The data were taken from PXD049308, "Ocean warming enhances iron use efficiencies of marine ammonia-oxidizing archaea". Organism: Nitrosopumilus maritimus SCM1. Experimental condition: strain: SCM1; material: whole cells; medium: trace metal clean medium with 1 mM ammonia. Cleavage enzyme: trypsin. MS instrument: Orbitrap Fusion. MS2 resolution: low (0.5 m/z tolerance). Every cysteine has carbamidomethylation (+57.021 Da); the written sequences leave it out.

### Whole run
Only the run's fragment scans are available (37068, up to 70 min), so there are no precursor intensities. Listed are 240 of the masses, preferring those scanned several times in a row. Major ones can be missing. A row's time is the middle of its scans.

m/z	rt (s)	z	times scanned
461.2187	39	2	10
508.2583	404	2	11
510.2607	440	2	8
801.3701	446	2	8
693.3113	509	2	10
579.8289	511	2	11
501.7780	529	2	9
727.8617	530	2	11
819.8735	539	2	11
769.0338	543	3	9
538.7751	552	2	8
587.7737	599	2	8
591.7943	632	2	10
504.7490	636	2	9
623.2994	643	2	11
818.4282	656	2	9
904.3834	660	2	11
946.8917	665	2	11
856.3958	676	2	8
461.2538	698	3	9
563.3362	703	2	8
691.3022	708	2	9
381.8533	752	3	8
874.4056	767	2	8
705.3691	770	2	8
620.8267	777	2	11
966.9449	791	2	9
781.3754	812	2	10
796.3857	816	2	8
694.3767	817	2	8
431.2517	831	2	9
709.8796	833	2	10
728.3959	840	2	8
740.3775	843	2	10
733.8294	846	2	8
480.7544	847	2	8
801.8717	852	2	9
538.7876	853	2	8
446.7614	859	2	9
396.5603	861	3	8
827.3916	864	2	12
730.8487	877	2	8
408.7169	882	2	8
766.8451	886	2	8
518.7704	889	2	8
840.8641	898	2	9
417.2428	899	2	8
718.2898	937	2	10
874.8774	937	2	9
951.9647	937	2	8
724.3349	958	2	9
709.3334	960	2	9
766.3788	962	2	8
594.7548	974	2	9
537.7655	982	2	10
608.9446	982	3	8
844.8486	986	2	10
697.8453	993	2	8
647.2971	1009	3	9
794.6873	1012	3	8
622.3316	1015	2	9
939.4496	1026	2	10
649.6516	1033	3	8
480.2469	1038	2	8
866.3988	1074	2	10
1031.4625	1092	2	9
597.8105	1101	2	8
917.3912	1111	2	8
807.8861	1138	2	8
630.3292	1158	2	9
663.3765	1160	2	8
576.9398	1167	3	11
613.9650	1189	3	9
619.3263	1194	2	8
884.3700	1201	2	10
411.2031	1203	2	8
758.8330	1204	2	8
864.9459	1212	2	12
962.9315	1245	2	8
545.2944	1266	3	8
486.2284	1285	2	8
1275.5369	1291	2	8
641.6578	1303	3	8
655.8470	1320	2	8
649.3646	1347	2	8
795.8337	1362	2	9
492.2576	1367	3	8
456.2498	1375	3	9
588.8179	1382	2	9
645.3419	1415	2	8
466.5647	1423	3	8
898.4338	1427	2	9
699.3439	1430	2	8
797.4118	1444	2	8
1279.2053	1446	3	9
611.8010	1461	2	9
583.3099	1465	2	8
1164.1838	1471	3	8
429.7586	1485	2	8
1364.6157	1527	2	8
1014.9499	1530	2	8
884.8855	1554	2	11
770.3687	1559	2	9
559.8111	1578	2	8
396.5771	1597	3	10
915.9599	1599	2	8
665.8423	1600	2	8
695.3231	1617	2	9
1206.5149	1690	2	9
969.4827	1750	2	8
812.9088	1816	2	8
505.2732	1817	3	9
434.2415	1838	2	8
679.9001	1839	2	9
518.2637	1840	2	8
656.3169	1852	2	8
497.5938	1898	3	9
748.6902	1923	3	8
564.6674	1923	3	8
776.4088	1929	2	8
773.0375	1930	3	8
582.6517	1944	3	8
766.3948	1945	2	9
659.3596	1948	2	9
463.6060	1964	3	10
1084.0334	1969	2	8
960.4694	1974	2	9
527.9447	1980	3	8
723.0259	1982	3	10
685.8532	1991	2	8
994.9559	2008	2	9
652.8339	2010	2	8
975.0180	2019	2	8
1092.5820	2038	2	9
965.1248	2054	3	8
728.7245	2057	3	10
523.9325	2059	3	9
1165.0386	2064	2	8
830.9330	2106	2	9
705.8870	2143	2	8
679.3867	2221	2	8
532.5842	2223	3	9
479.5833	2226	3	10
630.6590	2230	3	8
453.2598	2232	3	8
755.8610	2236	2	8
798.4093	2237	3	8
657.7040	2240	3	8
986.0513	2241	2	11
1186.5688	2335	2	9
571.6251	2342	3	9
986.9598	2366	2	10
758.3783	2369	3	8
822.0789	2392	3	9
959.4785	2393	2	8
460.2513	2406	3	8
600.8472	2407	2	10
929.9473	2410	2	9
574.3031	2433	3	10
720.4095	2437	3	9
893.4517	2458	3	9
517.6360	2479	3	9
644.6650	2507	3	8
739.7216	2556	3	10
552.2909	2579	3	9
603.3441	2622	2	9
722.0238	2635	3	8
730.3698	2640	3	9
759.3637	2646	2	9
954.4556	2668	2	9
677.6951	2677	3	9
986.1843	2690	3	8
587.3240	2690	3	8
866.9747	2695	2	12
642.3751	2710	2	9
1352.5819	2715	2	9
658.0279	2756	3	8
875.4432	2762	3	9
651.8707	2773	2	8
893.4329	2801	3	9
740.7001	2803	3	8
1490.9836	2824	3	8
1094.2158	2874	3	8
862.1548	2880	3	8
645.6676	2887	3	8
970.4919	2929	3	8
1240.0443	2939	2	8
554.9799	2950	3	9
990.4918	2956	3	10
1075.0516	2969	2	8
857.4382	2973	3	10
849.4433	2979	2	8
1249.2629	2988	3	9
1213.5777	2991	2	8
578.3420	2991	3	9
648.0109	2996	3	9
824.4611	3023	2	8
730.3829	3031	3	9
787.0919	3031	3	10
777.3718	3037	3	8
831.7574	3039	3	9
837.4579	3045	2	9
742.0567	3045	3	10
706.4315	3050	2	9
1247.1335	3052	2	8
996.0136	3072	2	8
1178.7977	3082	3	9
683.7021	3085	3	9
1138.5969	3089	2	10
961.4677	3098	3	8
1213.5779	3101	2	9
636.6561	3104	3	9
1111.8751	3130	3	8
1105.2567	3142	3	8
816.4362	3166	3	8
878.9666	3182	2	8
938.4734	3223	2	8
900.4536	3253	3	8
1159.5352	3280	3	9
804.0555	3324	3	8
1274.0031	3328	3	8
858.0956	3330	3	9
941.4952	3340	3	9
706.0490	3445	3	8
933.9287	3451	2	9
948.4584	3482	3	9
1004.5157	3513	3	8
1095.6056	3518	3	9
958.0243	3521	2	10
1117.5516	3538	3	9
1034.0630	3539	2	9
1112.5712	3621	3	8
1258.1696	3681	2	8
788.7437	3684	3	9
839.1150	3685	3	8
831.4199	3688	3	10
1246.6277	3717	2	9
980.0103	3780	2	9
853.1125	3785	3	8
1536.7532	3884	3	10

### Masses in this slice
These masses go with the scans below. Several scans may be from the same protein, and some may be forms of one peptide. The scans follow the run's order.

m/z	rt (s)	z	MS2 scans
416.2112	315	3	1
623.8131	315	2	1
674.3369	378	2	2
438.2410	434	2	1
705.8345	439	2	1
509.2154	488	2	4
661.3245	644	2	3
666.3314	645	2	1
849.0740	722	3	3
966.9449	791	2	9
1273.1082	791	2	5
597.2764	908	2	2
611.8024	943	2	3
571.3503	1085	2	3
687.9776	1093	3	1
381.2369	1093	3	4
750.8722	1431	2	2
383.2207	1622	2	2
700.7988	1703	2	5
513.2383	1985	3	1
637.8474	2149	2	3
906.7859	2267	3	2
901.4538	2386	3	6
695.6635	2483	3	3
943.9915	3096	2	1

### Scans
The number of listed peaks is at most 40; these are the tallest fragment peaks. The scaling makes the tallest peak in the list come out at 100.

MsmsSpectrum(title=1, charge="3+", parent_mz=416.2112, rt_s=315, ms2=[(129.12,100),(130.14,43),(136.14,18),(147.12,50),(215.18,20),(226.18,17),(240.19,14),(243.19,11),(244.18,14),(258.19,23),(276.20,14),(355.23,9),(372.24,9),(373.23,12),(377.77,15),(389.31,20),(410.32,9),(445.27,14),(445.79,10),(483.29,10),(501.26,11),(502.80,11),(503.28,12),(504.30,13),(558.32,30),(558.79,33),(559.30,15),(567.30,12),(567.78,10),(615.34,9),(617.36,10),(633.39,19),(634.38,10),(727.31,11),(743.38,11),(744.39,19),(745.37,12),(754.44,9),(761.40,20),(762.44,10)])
Peptide call: IEDKQEDLEK
Certainty: 0.99
From: Uncharacterized protein (Nmar_1009, A9A3H3)
Fragment assignments: 129.12 y1-H2O; 147.12 y1; 215.18 a2; 243.19 b2; 258.19 y2-H2O; 276.20 y2; 389.31 y3; 410.32 p-H2O^3; 445.27 y7^2; 502.80 y8^2; 504.30 y4; 567.30 y9^2; 615.34 y5-H2O; 633.39 y5; 634.38 y5+i; 743.38 b6; 744.39 y6-NH3; 761.40 y6; 762.44 y6+i

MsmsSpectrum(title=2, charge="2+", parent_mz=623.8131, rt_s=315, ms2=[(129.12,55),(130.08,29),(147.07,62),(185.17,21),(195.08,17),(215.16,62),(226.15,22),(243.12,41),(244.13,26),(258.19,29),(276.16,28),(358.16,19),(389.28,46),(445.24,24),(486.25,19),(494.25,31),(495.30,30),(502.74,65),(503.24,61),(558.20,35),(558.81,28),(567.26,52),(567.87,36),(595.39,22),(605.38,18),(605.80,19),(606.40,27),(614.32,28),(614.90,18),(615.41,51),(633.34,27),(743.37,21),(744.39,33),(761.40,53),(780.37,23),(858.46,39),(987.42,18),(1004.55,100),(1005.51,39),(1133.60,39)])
Same neutral mass as scan 1, in a different charge state and at about the same time. Shared peaks include that scan's y1, y2, y3, y5, y6, y7^2, y8^2 and y9^2.
Peptide call: IEDKQEDLEK
Certainty: 0.99
From: Uncharacterized protein (Nmar_1009, A9A3H3)
Fragment assignments: 129.12 y1-H2O; 147.07 y1; 215.16 a2; 226.15 b2-NH3; 243.12 b2; 258.19 y2-H2O; 276.16 y2; 358.16 b3; 389.28 y3; 445.24 y7^2; 486.25 b4; 502.74 y8^2; 567.26 y9^2; 614.32 b5; 614.90 p-H2O^2; 633.34 y5; 743.37 b6; 744.39 y6-NH3; 761.40 y6; 858.46 b7; 987.42 y8-NH3; 1004.55 y8; 1005.51 y8+i; 1133.60 y9

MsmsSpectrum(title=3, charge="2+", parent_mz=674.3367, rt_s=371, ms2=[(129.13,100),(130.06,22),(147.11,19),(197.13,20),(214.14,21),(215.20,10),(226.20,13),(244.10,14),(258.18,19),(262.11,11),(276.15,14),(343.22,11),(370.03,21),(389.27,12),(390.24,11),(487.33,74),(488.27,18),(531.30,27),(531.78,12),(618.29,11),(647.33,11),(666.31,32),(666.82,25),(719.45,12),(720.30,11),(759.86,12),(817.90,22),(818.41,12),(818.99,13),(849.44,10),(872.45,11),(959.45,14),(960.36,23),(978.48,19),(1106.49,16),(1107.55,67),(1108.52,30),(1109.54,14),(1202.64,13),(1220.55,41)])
Peptide call: KIEEETNDIEK
Certainty: 0.99
From: Uncharacterized protein (Nmar_1009, A9A3H3)
Fragment assignments: 129.13 y1-H2O; 147.11 y1; 214.14 a2; 258.18 y2-H2O; 276.15 y2; 343.22 a3; 389.27 y3; 487.33 y4-NH3; 488.27 y4-NH3+i; 618.29 y5; 666.31 p-NH3^2; 719.45 y6; 959.45 b8; 960.36 y8-NH3; 1106.49 y9; 1202.64 y10-NH3

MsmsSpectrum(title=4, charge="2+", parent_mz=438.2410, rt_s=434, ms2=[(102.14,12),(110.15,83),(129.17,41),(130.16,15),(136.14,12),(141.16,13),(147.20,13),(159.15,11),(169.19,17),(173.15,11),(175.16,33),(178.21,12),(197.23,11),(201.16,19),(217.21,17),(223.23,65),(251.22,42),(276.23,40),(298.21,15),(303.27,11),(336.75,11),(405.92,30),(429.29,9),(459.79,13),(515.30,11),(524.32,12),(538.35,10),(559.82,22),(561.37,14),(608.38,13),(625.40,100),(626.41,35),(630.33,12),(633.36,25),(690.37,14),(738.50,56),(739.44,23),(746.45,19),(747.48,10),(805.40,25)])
Peptide call: HLSVTYR
Certainty: 0.99
From: ABC transporter related (Nmar_0329, A9A441)
Fragment assignments: 136.14 imm Y; 175.16 y1; 223.23 a2; 251.22 b2; 429.29 p-H2O^2; 538.35 y4 or b5; 608.38 y5-NH3; 625.40 y5; 626.41 y5+i; 738.50 y6; 739.44 y6+i

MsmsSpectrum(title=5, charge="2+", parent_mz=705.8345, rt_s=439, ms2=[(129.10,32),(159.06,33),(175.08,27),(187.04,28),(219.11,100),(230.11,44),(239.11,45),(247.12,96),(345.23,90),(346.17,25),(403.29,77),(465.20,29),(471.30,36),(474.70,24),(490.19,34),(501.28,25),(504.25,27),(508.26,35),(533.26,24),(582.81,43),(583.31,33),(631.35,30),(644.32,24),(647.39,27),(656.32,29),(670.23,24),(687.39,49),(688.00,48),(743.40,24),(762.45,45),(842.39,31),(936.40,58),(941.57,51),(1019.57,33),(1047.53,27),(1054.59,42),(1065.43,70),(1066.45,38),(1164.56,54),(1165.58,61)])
Peptide call: VFVECEEDKAGK
Certainty: 0.99
From: Uncharacterized protein (Nmar_1483, A9A4S5)
Fragment assignments: 129.10 y1-H2O; 187.04 y2-NH3; 219.11 a2; 247.12 b2; 346.17 b3; 403.29 y4; 501.28 y5-NH3; 533.26 y9^2; 582.81 y10^2; 647.39 y6; 656.32 y11^2; 936.40 y8; 1065.43 y9; 1066.45 y9+i; 1164.56 y10

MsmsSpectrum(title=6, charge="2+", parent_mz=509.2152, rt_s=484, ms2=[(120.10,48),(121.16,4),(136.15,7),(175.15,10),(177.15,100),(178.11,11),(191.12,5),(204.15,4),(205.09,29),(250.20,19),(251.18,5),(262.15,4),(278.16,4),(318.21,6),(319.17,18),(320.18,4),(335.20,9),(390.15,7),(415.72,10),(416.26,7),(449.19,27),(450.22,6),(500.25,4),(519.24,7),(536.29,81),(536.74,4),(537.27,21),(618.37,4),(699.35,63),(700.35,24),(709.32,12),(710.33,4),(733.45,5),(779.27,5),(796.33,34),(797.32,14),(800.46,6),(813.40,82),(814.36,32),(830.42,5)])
Peptide call: GFNYSNCR
Certainty: 0.99
From: Uncharacterized protein (Nmar_0478, A9A188)
Fragment assignments: 120.10 imm F; 136.15 imm Y; 175.15 y1; 177.15 a2; 205.09 b2; 318.21 y2-NH3; 319.17 b3; 335.20 y2; 449.19 y3; 450.22 y3+i; 500.25 p-H2O^2; 519.24 y4-NH3; 536.29 y4; 699.35 y5; 700.35 y5+i; 796.33 y6-NH3; 797.32 y6-NH3+i; 813.40 y6; 814.36 y6+i

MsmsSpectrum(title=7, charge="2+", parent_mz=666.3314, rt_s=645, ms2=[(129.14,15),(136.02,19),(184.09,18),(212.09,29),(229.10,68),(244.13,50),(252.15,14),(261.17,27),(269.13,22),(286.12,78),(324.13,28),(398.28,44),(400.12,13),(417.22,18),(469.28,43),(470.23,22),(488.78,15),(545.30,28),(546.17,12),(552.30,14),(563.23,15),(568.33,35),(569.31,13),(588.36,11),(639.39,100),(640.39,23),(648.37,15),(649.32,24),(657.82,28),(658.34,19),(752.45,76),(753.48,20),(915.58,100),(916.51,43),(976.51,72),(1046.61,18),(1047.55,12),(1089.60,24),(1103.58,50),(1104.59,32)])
Peptide call: NNGMYIAVAHNK
Certainty: 0.99
From: Uncharacterized protein (Nmar_1483, A9A4S5)
Fragment assignments: 129.14 y1-H2O; 136.02 imm Y; 212.09 b2-NH3; 229.10 b2; 244.13 y2-NH3; 261.17 y2; 269.13 b3-NH3; 286.12 b3; 398.28 y3; 400.12 b4-NH3; 417.22 b4; 469.28 y4; 552.30 y10^2 or a5; 563.23 b5-NH3; 568.33 y5; 569.31 y5+i; 639.39 y6; 640.39 y6+i; 752.45 y7; 753.48 y7+i; 915.58 y8; 916.51 y8+i; 1046.61 y9; 1047.55 y9+i; 1103.58 y10; 1104.59 y10+i

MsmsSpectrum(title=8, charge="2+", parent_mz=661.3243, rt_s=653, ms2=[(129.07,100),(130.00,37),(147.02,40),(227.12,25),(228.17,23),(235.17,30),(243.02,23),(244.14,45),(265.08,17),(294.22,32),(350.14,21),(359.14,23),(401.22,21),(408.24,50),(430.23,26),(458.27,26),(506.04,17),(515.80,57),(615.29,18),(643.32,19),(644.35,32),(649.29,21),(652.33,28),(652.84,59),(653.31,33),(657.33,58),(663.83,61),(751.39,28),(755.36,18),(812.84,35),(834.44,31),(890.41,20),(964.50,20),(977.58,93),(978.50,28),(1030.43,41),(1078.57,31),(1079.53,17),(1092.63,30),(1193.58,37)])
Peptide call: KDDAENQLNFK
Certainty: 0.99
From: Uncharacterized protein (Nmar_1483, A9A4S5)
Fragment assignments: 129.07 y1-H2O; 147.02 y1; 227.12 b2-NH3; 244.14 b2; 294.22 y2; 359.14 b3; 401.22 b7^2; 408.24 y3; 430.23 b4; 649.29 y5; 652.33 p-H2O^2; 1078.57 y9; 1079.53 y9+i; 1193.58 y10

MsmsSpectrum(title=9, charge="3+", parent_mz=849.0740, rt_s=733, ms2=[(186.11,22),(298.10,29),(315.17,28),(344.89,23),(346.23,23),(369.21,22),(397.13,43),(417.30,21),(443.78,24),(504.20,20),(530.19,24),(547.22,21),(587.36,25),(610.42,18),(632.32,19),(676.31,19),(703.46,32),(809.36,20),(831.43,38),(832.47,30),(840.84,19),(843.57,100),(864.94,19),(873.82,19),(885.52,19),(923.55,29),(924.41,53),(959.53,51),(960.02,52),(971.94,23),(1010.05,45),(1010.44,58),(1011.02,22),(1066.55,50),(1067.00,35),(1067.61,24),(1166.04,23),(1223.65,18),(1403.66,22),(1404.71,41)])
Peptide call: QGEVLTATENVDNENGDKDVAAQK
Certainty: 0.99
From: Uncharacterized protein (Nmar_0478, A9A188)
Fragment assignments: 186.11 b2; 298.10 b3-NH3; 315.17 b3; 346.23 y3; 397.13 b4-NH3; 417.30 y4; 610.42 b6-H2O or y17-H2O^3; 809.36 y15^2; 873.82 y16^2; 924.41 y17^2; 959.53 y18^2; 1010.44 y19^2; 1066.55 y20^2; 1403.66 y13

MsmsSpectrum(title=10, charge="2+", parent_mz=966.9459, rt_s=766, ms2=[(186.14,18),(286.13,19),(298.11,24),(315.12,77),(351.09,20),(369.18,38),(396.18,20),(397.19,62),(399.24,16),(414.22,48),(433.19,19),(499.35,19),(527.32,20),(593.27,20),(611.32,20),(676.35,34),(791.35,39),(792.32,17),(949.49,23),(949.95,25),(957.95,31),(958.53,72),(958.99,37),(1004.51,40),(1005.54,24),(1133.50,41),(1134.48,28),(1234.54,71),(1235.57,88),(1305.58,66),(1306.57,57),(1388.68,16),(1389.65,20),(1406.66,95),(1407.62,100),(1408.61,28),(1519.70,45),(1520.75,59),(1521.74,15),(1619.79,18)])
Compared with scan 9, this peptide measures about 612.32 Da lighter. The peaks in common include that scan's b2 and b3. Moved by the same mass: that scan's y13 to 791.35 (y7 here).
Peptide call: QGEVLTATENVDNENGDK
Certainty: 0.99
From: Uncharacterized protein (Nmar_0478, A9A188)
Fragment assignments: 186.14 b2; 298.11 b3-NH3; 315.12 b3; 396.18 b4-H2O; 397.19 b4-NH3; 414.22 b4; 433.19 y4; 499.35 a5; 527.32 b5; 611.32 b6-NH3; 676.35 y6; 791.35 y7; 792.32 y7+i; 957.95 p-H2O^2; 1004.51 y9; 1005.54 y9+i; 1133.50 y10; 1134.48 y10+i; 1234.54 y11; 1305.58 y12; 1306.57 y12+i; 1388.68 y13-H2O; 1389.65 y13-NH3; 1406.66 y13; 1407.62 y13+i; 1519.70 y14

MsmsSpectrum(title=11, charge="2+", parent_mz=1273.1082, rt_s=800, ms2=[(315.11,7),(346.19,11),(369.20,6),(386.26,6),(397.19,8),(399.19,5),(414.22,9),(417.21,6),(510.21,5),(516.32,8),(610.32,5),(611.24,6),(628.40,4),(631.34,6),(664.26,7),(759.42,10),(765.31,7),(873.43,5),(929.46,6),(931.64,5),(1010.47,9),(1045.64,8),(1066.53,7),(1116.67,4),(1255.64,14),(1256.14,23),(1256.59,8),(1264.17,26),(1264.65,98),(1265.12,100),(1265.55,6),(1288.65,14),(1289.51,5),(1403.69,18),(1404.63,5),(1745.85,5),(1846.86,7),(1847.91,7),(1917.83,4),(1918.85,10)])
The same neutral mass as scan 9, at another charge. Shared peaks include that scan's b3, y3, y4, y13, y16^2 and y20^2.
Peptide call: QGEVLTATENVDNENGDKDVAAQK
Certainty: 0.99
From: Uncharacterized protein (Nmar_0478, A9A188)
Fragment assignments: 315.11 b3; 346.19 y3; 386.26 a4; 397.19 b4-NH3; 399.19 y4-H2O; 414.22 b4; 417.21 y4; 510.21 b5-NH3; 516.32 y5; 610.32 b6-H2O; 611.24 b6-NH3; 628.40 b6; 631.34 y6; 759.42 y7; 873.43 y16^2; 929.46 b9; 931.64 y9; 1045.64 y10; 1066.53 y20^2; 1264.17 p-H2O^2; 1288.65 y12; 1289.51 y12+i; 1403.69 y13; 1404.63 y13+i; 1745.85 y16; 1846.86 y17; 1847.91 y17+i; 1917.83 y18

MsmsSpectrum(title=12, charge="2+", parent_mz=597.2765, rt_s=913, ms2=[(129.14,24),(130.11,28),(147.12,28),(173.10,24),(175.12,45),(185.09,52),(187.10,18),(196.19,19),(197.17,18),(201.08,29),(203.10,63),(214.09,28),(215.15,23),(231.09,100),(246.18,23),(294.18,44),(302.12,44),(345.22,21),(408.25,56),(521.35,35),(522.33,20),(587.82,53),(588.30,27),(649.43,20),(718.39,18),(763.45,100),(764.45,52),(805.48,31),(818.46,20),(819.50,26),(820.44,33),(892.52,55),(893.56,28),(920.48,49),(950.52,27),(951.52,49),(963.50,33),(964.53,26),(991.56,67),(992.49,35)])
Compared with scan 8, this peptide measures about 128.10 Da lighter. Recurring here: that scan's y1, y2, y3 and y5. Moved by the same mass: that scan's b3 to 231.09 (b2 here), b4 to 302.12 (b3 here).
Peptide call: DDAENQLNFK
Certainty: 0.99
From: Uncharacterized protein (Nmar_1483, A9A4S5)
Fragment assignments: 129.14 y1-H2O; 130.11 y1-NH3; 147.12 y1; 203.10 a2; 214.09 b2-NH3; 231.09 b2; 294.18 y2; 302.12 b3; 408.25 y3; 521.35 y4; 587.82 p-H2O^2; 649.43 y5; 763.45 y6; 764.45 y6+i; 892.52 y7; 893.56 y7+i; 963.50 y8

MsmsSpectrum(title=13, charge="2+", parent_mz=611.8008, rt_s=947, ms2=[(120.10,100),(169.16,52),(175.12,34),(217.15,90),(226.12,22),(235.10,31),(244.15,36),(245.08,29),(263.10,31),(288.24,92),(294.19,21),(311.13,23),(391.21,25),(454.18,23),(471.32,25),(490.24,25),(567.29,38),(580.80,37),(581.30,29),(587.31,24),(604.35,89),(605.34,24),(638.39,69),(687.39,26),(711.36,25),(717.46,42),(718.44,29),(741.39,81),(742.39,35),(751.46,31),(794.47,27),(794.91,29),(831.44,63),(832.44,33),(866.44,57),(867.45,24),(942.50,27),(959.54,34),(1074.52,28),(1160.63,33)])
Peptide call: ENLDIAYQEK
Certainty: 0.90
From: ABC transporter related (Nmar_0329, A9A441)
Fragment assignments: 226.12 b2-H2O; 244.15 b2; 454.18 b4-H2O; 490.24 y8^2; 567.29 y4; 638.39 y5; 751.46 y6; 866.44 y7; 867.45 y7+i

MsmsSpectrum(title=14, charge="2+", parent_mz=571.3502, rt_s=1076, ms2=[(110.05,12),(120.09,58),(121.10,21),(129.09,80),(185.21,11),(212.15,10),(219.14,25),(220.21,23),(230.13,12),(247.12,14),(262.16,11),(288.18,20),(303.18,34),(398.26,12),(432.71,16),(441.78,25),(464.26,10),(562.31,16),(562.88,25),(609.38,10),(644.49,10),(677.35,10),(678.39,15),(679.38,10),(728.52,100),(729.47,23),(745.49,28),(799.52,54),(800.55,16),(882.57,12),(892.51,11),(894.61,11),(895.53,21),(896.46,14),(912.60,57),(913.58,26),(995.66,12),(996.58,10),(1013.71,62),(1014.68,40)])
Peptide call: KTIAPTLELR
Certainty: 0.99
From: Uncharacterized protein (Nmar_0478, A9A188)
Fragment assignments: 212.15 b2-H2O; 230.13 b2; 288.18 y2; 562.31 p-H2O^2; 728.52 y6; 729.47 y6+i; 799.52 y7; 800.55 y7+i; 894.61 y8-H2O; 895.53 y8-NH3; 896.46 y8-NH3+i; 912.60 y8; 913.58 y8+i; 995.66 y9-H2O; 1013.71 y9; 1014.68 y9+i

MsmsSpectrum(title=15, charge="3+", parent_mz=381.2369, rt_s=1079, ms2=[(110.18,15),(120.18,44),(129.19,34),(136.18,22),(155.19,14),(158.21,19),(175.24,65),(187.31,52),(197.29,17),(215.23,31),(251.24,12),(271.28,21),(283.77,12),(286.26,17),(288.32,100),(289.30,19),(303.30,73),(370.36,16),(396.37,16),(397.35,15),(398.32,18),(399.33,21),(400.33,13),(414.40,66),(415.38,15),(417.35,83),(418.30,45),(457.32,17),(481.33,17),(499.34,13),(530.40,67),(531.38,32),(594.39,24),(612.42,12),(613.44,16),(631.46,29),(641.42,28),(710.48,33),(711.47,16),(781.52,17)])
Peptide call: KTIAPTLELR
Certainty: 0.99
From: Uncharacterized protein (Nmar_0478, A9A188)
Fragment assignments: 158.21 y1-NH3; 175.24 y1; 271.28 y2-NH3; 288.32 y2; 396.37 b4-H2O; 399.33 y3-H2O; 414.40 b4; 415.38 b4+i; 417.35 y3; 530.40 y4; 531.38 y4+i; 612.42 b6; 613.44 y5-H2O; 631.46 y5; 781.52 y7-H2O

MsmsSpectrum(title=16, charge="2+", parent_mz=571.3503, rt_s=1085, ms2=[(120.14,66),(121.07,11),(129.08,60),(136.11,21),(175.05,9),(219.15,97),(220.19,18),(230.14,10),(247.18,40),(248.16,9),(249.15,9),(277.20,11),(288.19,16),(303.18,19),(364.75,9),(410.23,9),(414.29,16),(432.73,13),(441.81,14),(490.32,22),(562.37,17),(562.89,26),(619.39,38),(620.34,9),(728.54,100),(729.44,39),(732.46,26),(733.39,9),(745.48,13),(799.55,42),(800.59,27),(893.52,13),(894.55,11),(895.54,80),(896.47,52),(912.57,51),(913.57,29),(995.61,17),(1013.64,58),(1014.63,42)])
Same precursor as scan 14 and at about the same time. The peaks in common include scan 14's b2, y2, y6, y7, y8 and y9.
Peptide call: KTIAPTLELR
Certainty: 0.99
From: Uncharacterized protein (Nmar_0478, A9A188)
Fragment assignments: 175.05 y1; 230.14 b2; 288.19 y2; 364.75 y6^2; 414.29 b4; 562.37 p-H2O^2; 728.54 y6; 729.44 y6+i; 799.55 y7; 800.59 y7+i; 895.54 y8-NH3; 896.47 y8-NH3+i; 912.57 y8; 913.57 y8+i; 995.61 y9-H2O; 1013.64 y9; 1014.63 y9+i

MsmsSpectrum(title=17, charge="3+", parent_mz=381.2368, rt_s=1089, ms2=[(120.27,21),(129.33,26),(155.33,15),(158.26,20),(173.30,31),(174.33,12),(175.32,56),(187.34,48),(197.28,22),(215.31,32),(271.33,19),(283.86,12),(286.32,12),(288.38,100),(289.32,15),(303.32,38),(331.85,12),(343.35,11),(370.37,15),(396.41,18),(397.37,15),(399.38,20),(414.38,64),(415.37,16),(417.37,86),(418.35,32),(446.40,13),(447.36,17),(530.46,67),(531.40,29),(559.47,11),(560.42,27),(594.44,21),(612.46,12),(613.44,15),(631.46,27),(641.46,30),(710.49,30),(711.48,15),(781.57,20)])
The same precursor as scan 15 and at about the same time. The peaks in common include that scan's b4, b6, y1, y2, y3, y4 and y5.
Peptide call: KTIAPTLELR
Certainty: 0.99
From: Uncharacterized protein (Nmar_0478, A9A188)
Fragment assignments: 175.32 y1; 271.33 y2-NH3; 288.38 y2; 343.35 b3; 396.41 b4-H2O; 399.38 y3-H2O; 414.38 b4; 415.37 b4+i; 417.37 y3; 418.35 y3+i; 530.46 y4; 531.40 y4+i; 594.44 b6-H2O; 612.46 b6; 613.44 y5-H2O; 631.46 y5; 781.57 y7-H2O

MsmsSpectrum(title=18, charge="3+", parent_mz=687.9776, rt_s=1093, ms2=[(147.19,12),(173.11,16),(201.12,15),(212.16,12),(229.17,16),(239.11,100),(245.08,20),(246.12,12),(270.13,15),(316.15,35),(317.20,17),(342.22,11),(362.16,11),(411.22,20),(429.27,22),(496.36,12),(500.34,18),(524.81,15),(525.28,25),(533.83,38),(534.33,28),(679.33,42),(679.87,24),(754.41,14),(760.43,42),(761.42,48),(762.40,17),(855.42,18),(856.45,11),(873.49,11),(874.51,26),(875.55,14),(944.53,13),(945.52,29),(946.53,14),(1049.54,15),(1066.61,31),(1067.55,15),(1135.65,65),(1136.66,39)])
Peptide call: ATDYTVETDPNTEESYVK
Certainty: 0.90
From: Uncharacterized protein (Nmar_0478, A9A188)
Fragment assignments: 147.19 y1; 173.11 b2; 229.17 y2-NH3; 270.13 b3-H2O; 496.36 y4; 524.81 y9-H2O^2; 533.83 y9^2; 754.41 y6; 855.42 y7; 856.45 y7+i; 945.52 y16^2; 1066.61 y9; 1067.55 y9+i

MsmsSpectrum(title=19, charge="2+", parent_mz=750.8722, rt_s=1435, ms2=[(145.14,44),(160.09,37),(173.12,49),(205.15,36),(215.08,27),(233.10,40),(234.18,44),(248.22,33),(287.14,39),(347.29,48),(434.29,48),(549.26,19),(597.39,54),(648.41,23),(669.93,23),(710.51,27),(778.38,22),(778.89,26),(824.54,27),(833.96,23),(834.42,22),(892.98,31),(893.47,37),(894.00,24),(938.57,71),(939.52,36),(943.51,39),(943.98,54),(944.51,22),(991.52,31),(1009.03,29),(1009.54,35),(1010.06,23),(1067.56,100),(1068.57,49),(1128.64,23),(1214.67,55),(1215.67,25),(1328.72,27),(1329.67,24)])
Peptide call: TANFENNIYSVTK
Certainty: 0.99
From: Uncharacterized protein (Nmar_1483, A9A4S5)
Fragment assignments: 145.14 a2; 173.12 b2; 248.22 y2; 287.14 b3; 347.29 y3; 434.29 y4 or b4; 597.39 y5; 710.51 y6; 824.54 y7; 938.57 y8; 939.52 y8+i; 1067.56 y9; 1068.57 y9+i; 1214.67 y10; 1215.67 y10+i; 1328.72 y11; 1329.67 y11+i

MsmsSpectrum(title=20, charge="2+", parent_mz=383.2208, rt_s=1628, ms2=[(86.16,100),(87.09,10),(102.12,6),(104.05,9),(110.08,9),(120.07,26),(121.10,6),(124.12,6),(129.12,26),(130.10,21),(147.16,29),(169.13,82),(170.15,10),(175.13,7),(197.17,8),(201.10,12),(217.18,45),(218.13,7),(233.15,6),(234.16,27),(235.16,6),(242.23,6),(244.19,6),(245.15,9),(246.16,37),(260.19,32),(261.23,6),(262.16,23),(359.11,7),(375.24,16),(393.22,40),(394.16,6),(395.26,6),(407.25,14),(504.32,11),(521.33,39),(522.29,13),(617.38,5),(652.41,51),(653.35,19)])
Peptide call: unidentified

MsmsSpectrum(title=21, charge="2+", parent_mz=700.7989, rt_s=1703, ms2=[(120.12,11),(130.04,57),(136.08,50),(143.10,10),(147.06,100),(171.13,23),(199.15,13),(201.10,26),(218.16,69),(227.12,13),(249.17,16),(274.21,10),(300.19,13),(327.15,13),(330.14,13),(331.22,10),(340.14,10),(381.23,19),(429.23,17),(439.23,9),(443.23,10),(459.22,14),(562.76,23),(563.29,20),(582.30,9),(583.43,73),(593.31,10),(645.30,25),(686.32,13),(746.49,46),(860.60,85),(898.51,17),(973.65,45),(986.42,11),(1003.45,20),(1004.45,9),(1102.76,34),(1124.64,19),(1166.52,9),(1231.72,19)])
Peptide call: DTQNWGNGFYAQ
Certainty: 0.90
From: Uncharacterized protein (Nmar_0478, A9A188)
Fragment assignments: 120.12 imm F; 130.04 y1-NH3; 136.08 imm Y; 147.06 y1; 199.15 b2-H2O; 201.10 y2-NH3; 218.16 y2; 327.15 b3-H2O; 381.23 y3; 459.22 b4; 645.30 b5; 1003.45 b9-NH3; 1004.45 b9-NH3+i; 1166.52 b10-NH3

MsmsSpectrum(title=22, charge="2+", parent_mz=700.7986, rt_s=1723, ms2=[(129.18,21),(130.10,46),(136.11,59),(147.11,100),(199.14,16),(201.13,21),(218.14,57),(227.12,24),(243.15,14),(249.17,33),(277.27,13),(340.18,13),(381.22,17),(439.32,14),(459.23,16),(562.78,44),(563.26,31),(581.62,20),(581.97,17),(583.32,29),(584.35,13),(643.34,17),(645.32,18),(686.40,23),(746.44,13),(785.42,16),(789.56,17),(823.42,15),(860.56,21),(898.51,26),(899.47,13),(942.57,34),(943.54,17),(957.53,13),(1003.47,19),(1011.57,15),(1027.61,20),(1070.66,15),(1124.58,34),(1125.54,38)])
The same precursor as scan 21 and at about the same time. Recurring here: that scan's b4, b5, y1, y2 and y3.
Peptide call: DTQNWGNGFYAQ
Certainty: 0.90
From: Uncharacterized protein (Nmar_0478, A9A188)
Fragment assignments: 129.18 y1-H2O; 130.10 y1-NH3; 136.11 imm Y; 147.11 y1; 199.14 b2-H2O; 201.13 y2-NH3; 218.14 y2; 381.22 y3; 459.23 b4; 645.32 b5; 942.57 y8; 943.54 y8+i; 1003.47 b9-NH3

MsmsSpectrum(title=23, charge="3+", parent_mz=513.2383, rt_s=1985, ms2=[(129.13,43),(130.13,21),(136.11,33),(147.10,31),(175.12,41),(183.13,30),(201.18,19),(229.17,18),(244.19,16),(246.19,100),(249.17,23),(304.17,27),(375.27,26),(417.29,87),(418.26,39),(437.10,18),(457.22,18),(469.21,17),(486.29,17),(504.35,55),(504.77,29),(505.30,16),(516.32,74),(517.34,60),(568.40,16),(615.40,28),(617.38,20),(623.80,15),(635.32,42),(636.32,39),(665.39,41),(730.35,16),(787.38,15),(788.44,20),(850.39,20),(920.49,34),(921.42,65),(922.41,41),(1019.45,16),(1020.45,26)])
Peptide call: CLEFDFHDVEVK
Certainty: 0.90
From: tRNA pseudouridine synthase Pus10 (pus10, A9A215)
Fragment assignments: 129.13 y1-H2O; 147.10 y1; 229.17 y2-NH3; 246.19 y2; 375.27 y3; 437.10 y7^2; 457.22 y4-NH3; 568.40 y9^2; 623.80 y10-H2O^2; 665.39 b5

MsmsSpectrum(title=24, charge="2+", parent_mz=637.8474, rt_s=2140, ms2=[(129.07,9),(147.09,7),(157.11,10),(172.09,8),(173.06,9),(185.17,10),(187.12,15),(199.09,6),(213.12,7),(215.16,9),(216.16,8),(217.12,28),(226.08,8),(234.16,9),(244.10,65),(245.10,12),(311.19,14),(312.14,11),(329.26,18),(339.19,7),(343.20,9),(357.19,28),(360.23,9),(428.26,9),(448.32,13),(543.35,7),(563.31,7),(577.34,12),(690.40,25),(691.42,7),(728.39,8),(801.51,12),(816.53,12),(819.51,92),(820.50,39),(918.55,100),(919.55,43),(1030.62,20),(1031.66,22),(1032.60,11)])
Peptide call: GDALVELETLSK
Certainty: 0.99
From: Uncharacterized protein (Nmar_1483, A9A4S5)
Fragment assignments: 129.07 y1-H2O; 147.09 y1; 173.06 b2; 217.12 y2-NH3; 226.08 b3-H2O; 234.16 y2; 244.10 b3; 329.26 y3-H2O or a4; 339.19 b4-H2O; 357.19 b4; 428.26 a5; 448.32 y4; 577.34 y5; 690.40 y6; 691.42 y6+i; 801.51 y7-H2O; 819.51 y7; 820.50 y7+i; 918.55 y8; 919.55 y8+i; 1031.66 y9; 1032.60 y9+i

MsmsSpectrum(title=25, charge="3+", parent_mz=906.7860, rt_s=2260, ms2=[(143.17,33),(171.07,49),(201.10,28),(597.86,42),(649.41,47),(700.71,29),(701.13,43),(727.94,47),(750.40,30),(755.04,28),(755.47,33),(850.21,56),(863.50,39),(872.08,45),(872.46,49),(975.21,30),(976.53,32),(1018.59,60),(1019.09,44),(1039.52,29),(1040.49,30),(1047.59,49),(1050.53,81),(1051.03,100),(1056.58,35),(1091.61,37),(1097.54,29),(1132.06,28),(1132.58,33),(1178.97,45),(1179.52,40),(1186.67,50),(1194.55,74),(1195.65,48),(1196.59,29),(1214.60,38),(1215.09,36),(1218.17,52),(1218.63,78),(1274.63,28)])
Peptide call: GILGDYPM(+15.99)LYNHVDHNIQFQTVK
Certainty: 0.90
From: Uncharacterized protein (Nmar_0478, A9A188)
Fragment assignments: 143.17 a2; 171.07 b2; 700.71 y17^3; 750.40 y6; 755.04 y18^3; 850.21 y21^3; 863.50 y7; 872.08 y14^2; 976.53 b9; 1040.49 b18-NH3^2 or b18-H2O^2; 1050.53 y17^2; 1097.54 y9-NH3; 1132.06 y18^2; 1186.67 b20^2; 1218.17 y20^2; 1274.63 y21^2

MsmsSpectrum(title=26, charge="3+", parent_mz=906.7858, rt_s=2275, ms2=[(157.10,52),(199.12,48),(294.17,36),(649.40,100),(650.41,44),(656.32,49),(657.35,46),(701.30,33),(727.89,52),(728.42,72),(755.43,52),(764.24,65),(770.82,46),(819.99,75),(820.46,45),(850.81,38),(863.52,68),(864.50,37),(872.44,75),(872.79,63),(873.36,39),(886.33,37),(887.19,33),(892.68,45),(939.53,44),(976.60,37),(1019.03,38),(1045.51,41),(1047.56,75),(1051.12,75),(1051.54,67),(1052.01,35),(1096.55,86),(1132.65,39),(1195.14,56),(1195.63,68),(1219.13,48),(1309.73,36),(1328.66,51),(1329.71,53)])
The same precursor as scan 25 and at about the same time. Recurring here: that scan's b9, y7 and y18^3.
Peptide call: GILGDYPM(+15.99)LYNHVDHNIQFQTVK
Certainty: 0.60
From: Uncharacterized protein (Nmar_0478, A9A188), if the peptide is right
Fragment assignments: 755.43 y18^3; 863.52 y7; 864.50 y7+i; 976.60 b9; 1328.66 y11; 1329.71 y11+i

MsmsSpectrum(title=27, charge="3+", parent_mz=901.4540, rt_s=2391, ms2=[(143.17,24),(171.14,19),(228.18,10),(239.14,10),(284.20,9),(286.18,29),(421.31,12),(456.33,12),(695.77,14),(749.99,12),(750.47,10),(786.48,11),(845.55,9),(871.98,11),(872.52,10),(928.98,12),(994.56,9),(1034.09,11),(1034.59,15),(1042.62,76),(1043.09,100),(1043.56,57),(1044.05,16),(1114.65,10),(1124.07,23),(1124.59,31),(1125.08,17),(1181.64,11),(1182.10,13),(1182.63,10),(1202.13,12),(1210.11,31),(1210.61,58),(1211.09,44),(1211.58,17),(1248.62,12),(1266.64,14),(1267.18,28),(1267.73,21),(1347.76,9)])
Against scan 25, the neutral mass is about 16.00 Da lighter. Recurring here: that scan's b2, y6 and y14^2. Shifted by that mass, divided by the ion's charge: scan 25's y17^2 to 1042.62, y18^2 to 1124.07, y18^3 to 749.99, y20^2 to 1210.11, y21^2 to 1266.64.
Peptide call: GILGDYPMLYNHVDHNIQFQTVK
Certainty: 0.90
From: Uncharacterized protein (Nmar_0478, A9A188)
Fragment assignments: 143.17 a2; 171.14 b2; 228.18 y2-H2O; 284.20 b3; 456.33 b5; 749.99 y18^3; 750.47 y6; 845.55 y7-H2O; 871.98 y14^2; 1042.62 y17^2; 1114.65 y9; 1124.07 y18^2; 1181.64 y19^2; 1210.11 y20^2; 1266.64 y21^2

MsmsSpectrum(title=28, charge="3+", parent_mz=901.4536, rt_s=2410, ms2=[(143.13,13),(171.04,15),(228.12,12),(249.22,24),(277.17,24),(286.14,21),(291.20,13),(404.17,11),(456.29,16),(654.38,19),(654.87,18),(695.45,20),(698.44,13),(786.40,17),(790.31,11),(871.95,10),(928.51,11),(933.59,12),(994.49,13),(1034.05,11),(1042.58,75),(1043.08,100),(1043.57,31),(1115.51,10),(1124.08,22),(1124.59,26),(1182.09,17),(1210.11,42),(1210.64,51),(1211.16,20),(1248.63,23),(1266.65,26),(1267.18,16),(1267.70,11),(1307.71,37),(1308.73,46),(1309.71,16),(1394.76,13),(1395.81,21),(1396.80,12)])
The same precursor as scan 27 and at about the same time. Recurring here: that scan's b2, b5, y14^2, y17^2, y18^2, y20^2 and y21^2.
Peptide call: GILGDYPMLYNHVDHNIQFQTVK
Certainty: 0.90
From: Uncharacterized protein (Nmar_0478, A9A188)
Fragment assignments: 143.13 a2; 171.04 b2; 228.12 y2-H2O; 456.29 b5; 695.45 y17^3; 698.44 b7-H2O; 790.31 y13^2; 871.95 y14^2; 928.51 y15^2; 994.49 y16^2; 1042.58 y17^2; 1124.08 y18^2; 1210.11 y20^2; 1266.65 y21^2

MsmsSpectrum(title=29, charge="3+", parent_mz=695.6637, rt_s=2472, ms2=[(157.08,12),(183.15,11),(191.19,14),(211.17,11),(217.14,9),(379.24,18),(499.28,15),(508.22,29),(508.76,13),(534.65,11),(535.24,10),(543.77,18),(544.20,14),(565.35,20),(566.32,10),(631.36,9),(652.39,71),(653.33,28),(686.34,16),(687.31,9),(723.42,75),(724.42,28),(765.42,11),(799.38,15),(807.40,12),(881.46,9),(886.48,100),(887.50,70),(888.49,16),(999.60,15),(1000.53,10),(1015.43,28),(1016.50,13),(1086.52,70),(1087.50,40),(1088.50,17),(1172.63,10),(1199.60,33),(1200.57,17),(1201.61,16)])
Peptide call: SGDHGTMLTDAIYASSVGFR
Certainty: 0.99
From: Uncharacterized protein (Nmar_1483, A9A4S5)
Fragment assignments: 157.08 y1-H2O; 379.24 y3; 499.28 b10-H2O^2; 508.22 b10^2; 543.77 b11^2; 565.35 y5; 652.39 y6; 653.33 y6+i; 686.34 b7; 723.42 y7; 724.42 y7+i; 799.38 b8; 807.40 y15-H2O^2; 886.48 y8; 887.50 y8+i; 999.60 y9; 1000.53 y9+i; 1015.43 b10; 1016.50 b10+i; 1086.52 b11; 1087.50 b11+i; 1199.60 b12; 1200.57 b12+i

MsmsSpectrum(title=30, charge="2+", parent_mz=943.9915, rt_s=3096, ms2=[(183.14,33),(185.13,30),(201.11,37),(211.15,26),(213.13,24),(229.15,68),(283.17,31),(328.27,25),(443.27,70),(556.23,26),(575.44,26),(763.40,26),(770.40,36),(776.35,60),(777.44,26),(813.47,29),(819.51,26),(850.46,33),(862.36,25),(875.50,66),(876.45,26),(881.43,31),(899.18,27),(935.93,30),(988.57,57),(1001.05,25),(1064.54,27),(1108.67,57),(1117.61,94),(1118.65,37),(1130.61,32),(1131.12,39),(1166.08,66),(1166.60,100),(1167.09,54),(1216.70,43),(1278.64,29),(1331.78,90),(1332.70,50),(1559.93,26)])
Peptide call: DLVDIDVEIVSNGETIR
Certainty: 0.99
From: Uncharacterized protein (Nmar_0478, A9A188)
Fragment assignments: 201.11 a2; 211.15 b2-H2O; 229.15 b2; 328.27 b3; 443.27 b4; 556.23 b5; 575.44 y5; 770.40 b7; 776.35 y7; 777.44 y7+i; 875.50 y8; 876.45 y8+i; 881.43 b8-H2O; 935.93 p-NH3^2; 988.57 y9; 1117.61 y10; 1118.65 y10+i; 1216.70 y11; 1331.78 y12; 1332.70 y12+i; 1559.93 y14

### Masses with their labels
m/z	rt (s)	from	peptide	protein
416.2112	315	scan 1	IEDKQEDLEK	Uncharacterized protein (A9A3H3)
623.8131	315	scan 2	IEDKQEDLEK	Uncharacterized protein (A9A3H3)
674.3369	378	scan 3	KIEEETNDIEK	Uncharacterized protein (A9A3H3)
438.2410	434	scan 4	HLSVTYR	ABC transporter related (A9A441)
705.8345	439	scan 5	VFVECEEDKAGK	Uncharacterized protein (A9A4S5)
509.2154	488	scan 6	GFNYSNCR	Uncharacterized protein (A9A188)
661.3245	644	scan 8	KDDAENQLNFK	Uncharacterized protein (A9A4S5)
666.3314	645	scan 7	NNGMYIAVAHNK	Uncharacterized protein (A9A4S5)
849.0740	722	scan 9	QGEVLTATENVDNENGDKDVAAQK	Uncharacterized protein (A9A188)
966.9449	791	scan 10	QGEVLTATENVDNENGDK	Uncharacterized protein (A9A188)
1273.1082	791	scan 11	QGEVLTATENVDNENGDKDVAAQK	Uncharacterized protein (A9A188)
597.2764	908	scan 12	DDAENQLNFK	Uncharacterized protein (A9A4S5)
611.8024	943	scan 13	ENLDIAYQEK	ABC transporter related (A9A441)
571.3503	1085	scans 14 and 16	KTIAPTLELR	Uncharacterized protein (A9A188)
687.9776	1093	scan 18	ATDYTVETDPNTEESYVK	Uncharacterized protein (A9A188)
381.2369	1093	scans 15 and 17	KTIAPTLELR	Uncharacterized protein (A9A188)
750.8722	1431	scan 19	TANFENNIYSVTK	Uncharacterized protein (A9A4S5)
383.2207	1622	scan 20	unknown	-
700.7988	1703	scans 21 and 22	DTQNWGNGFYAQ	Uncharacterized protein (A9A188)
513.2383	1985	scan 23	CLEFDFHDVEVK	pus10
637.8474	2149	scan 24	GDALVELETLSK	Uncharacterized protein (A9A4S5)
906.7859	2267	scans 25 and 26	GILGDYPM(+15.99)LYNHVDHNIQFQTVK	Uncharacterized protein (A9A188)
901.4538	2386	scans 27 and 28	GILGDYPMLYNHVDHNIQFQTVK	Uncharacterized protein (A9A188)
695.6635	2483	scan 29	SGDHGTMLTDAIYASSVGFR	Uncharacterized protein (A9A4S5)
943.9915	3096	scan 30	DLVDIDVEIVSNGETIR	Uncharacterized protein (A9A188)

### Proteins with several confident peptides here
- Scans 1, 2 and 3: 2 peptides of Uncharacterized protein (Nmar_1009, A9A3H3). These scans cover residues 239-248 and 271-281 of its 307 residues.
- Scans 4 and 13: 2 peptides of ABC transporter related (Nmar_0329, A9A441). These scans cover residues 23-29 and 241-250 of its 256 residues.
- Scans 5, 7, 8, 12, 19, 24 and 29: 7 peptides of Uncharacterized protein (Nmar_1483, A9A4S5). These scans cover residues 66-77, 117-128, 151-182 and 185-208 of its 209 residues.
- Scans 6, 9, 10, 11, 14, 15, 16, 17, 18, 21, 22, 25, 27, 28 and 30: 8 peptides of Uncharacterized protein (Nmar_0478, A9A188). These scans cover residues 383-406, 410-442, 448-490 and 532-543 of its 543 residues. Scan 26 may belong here too.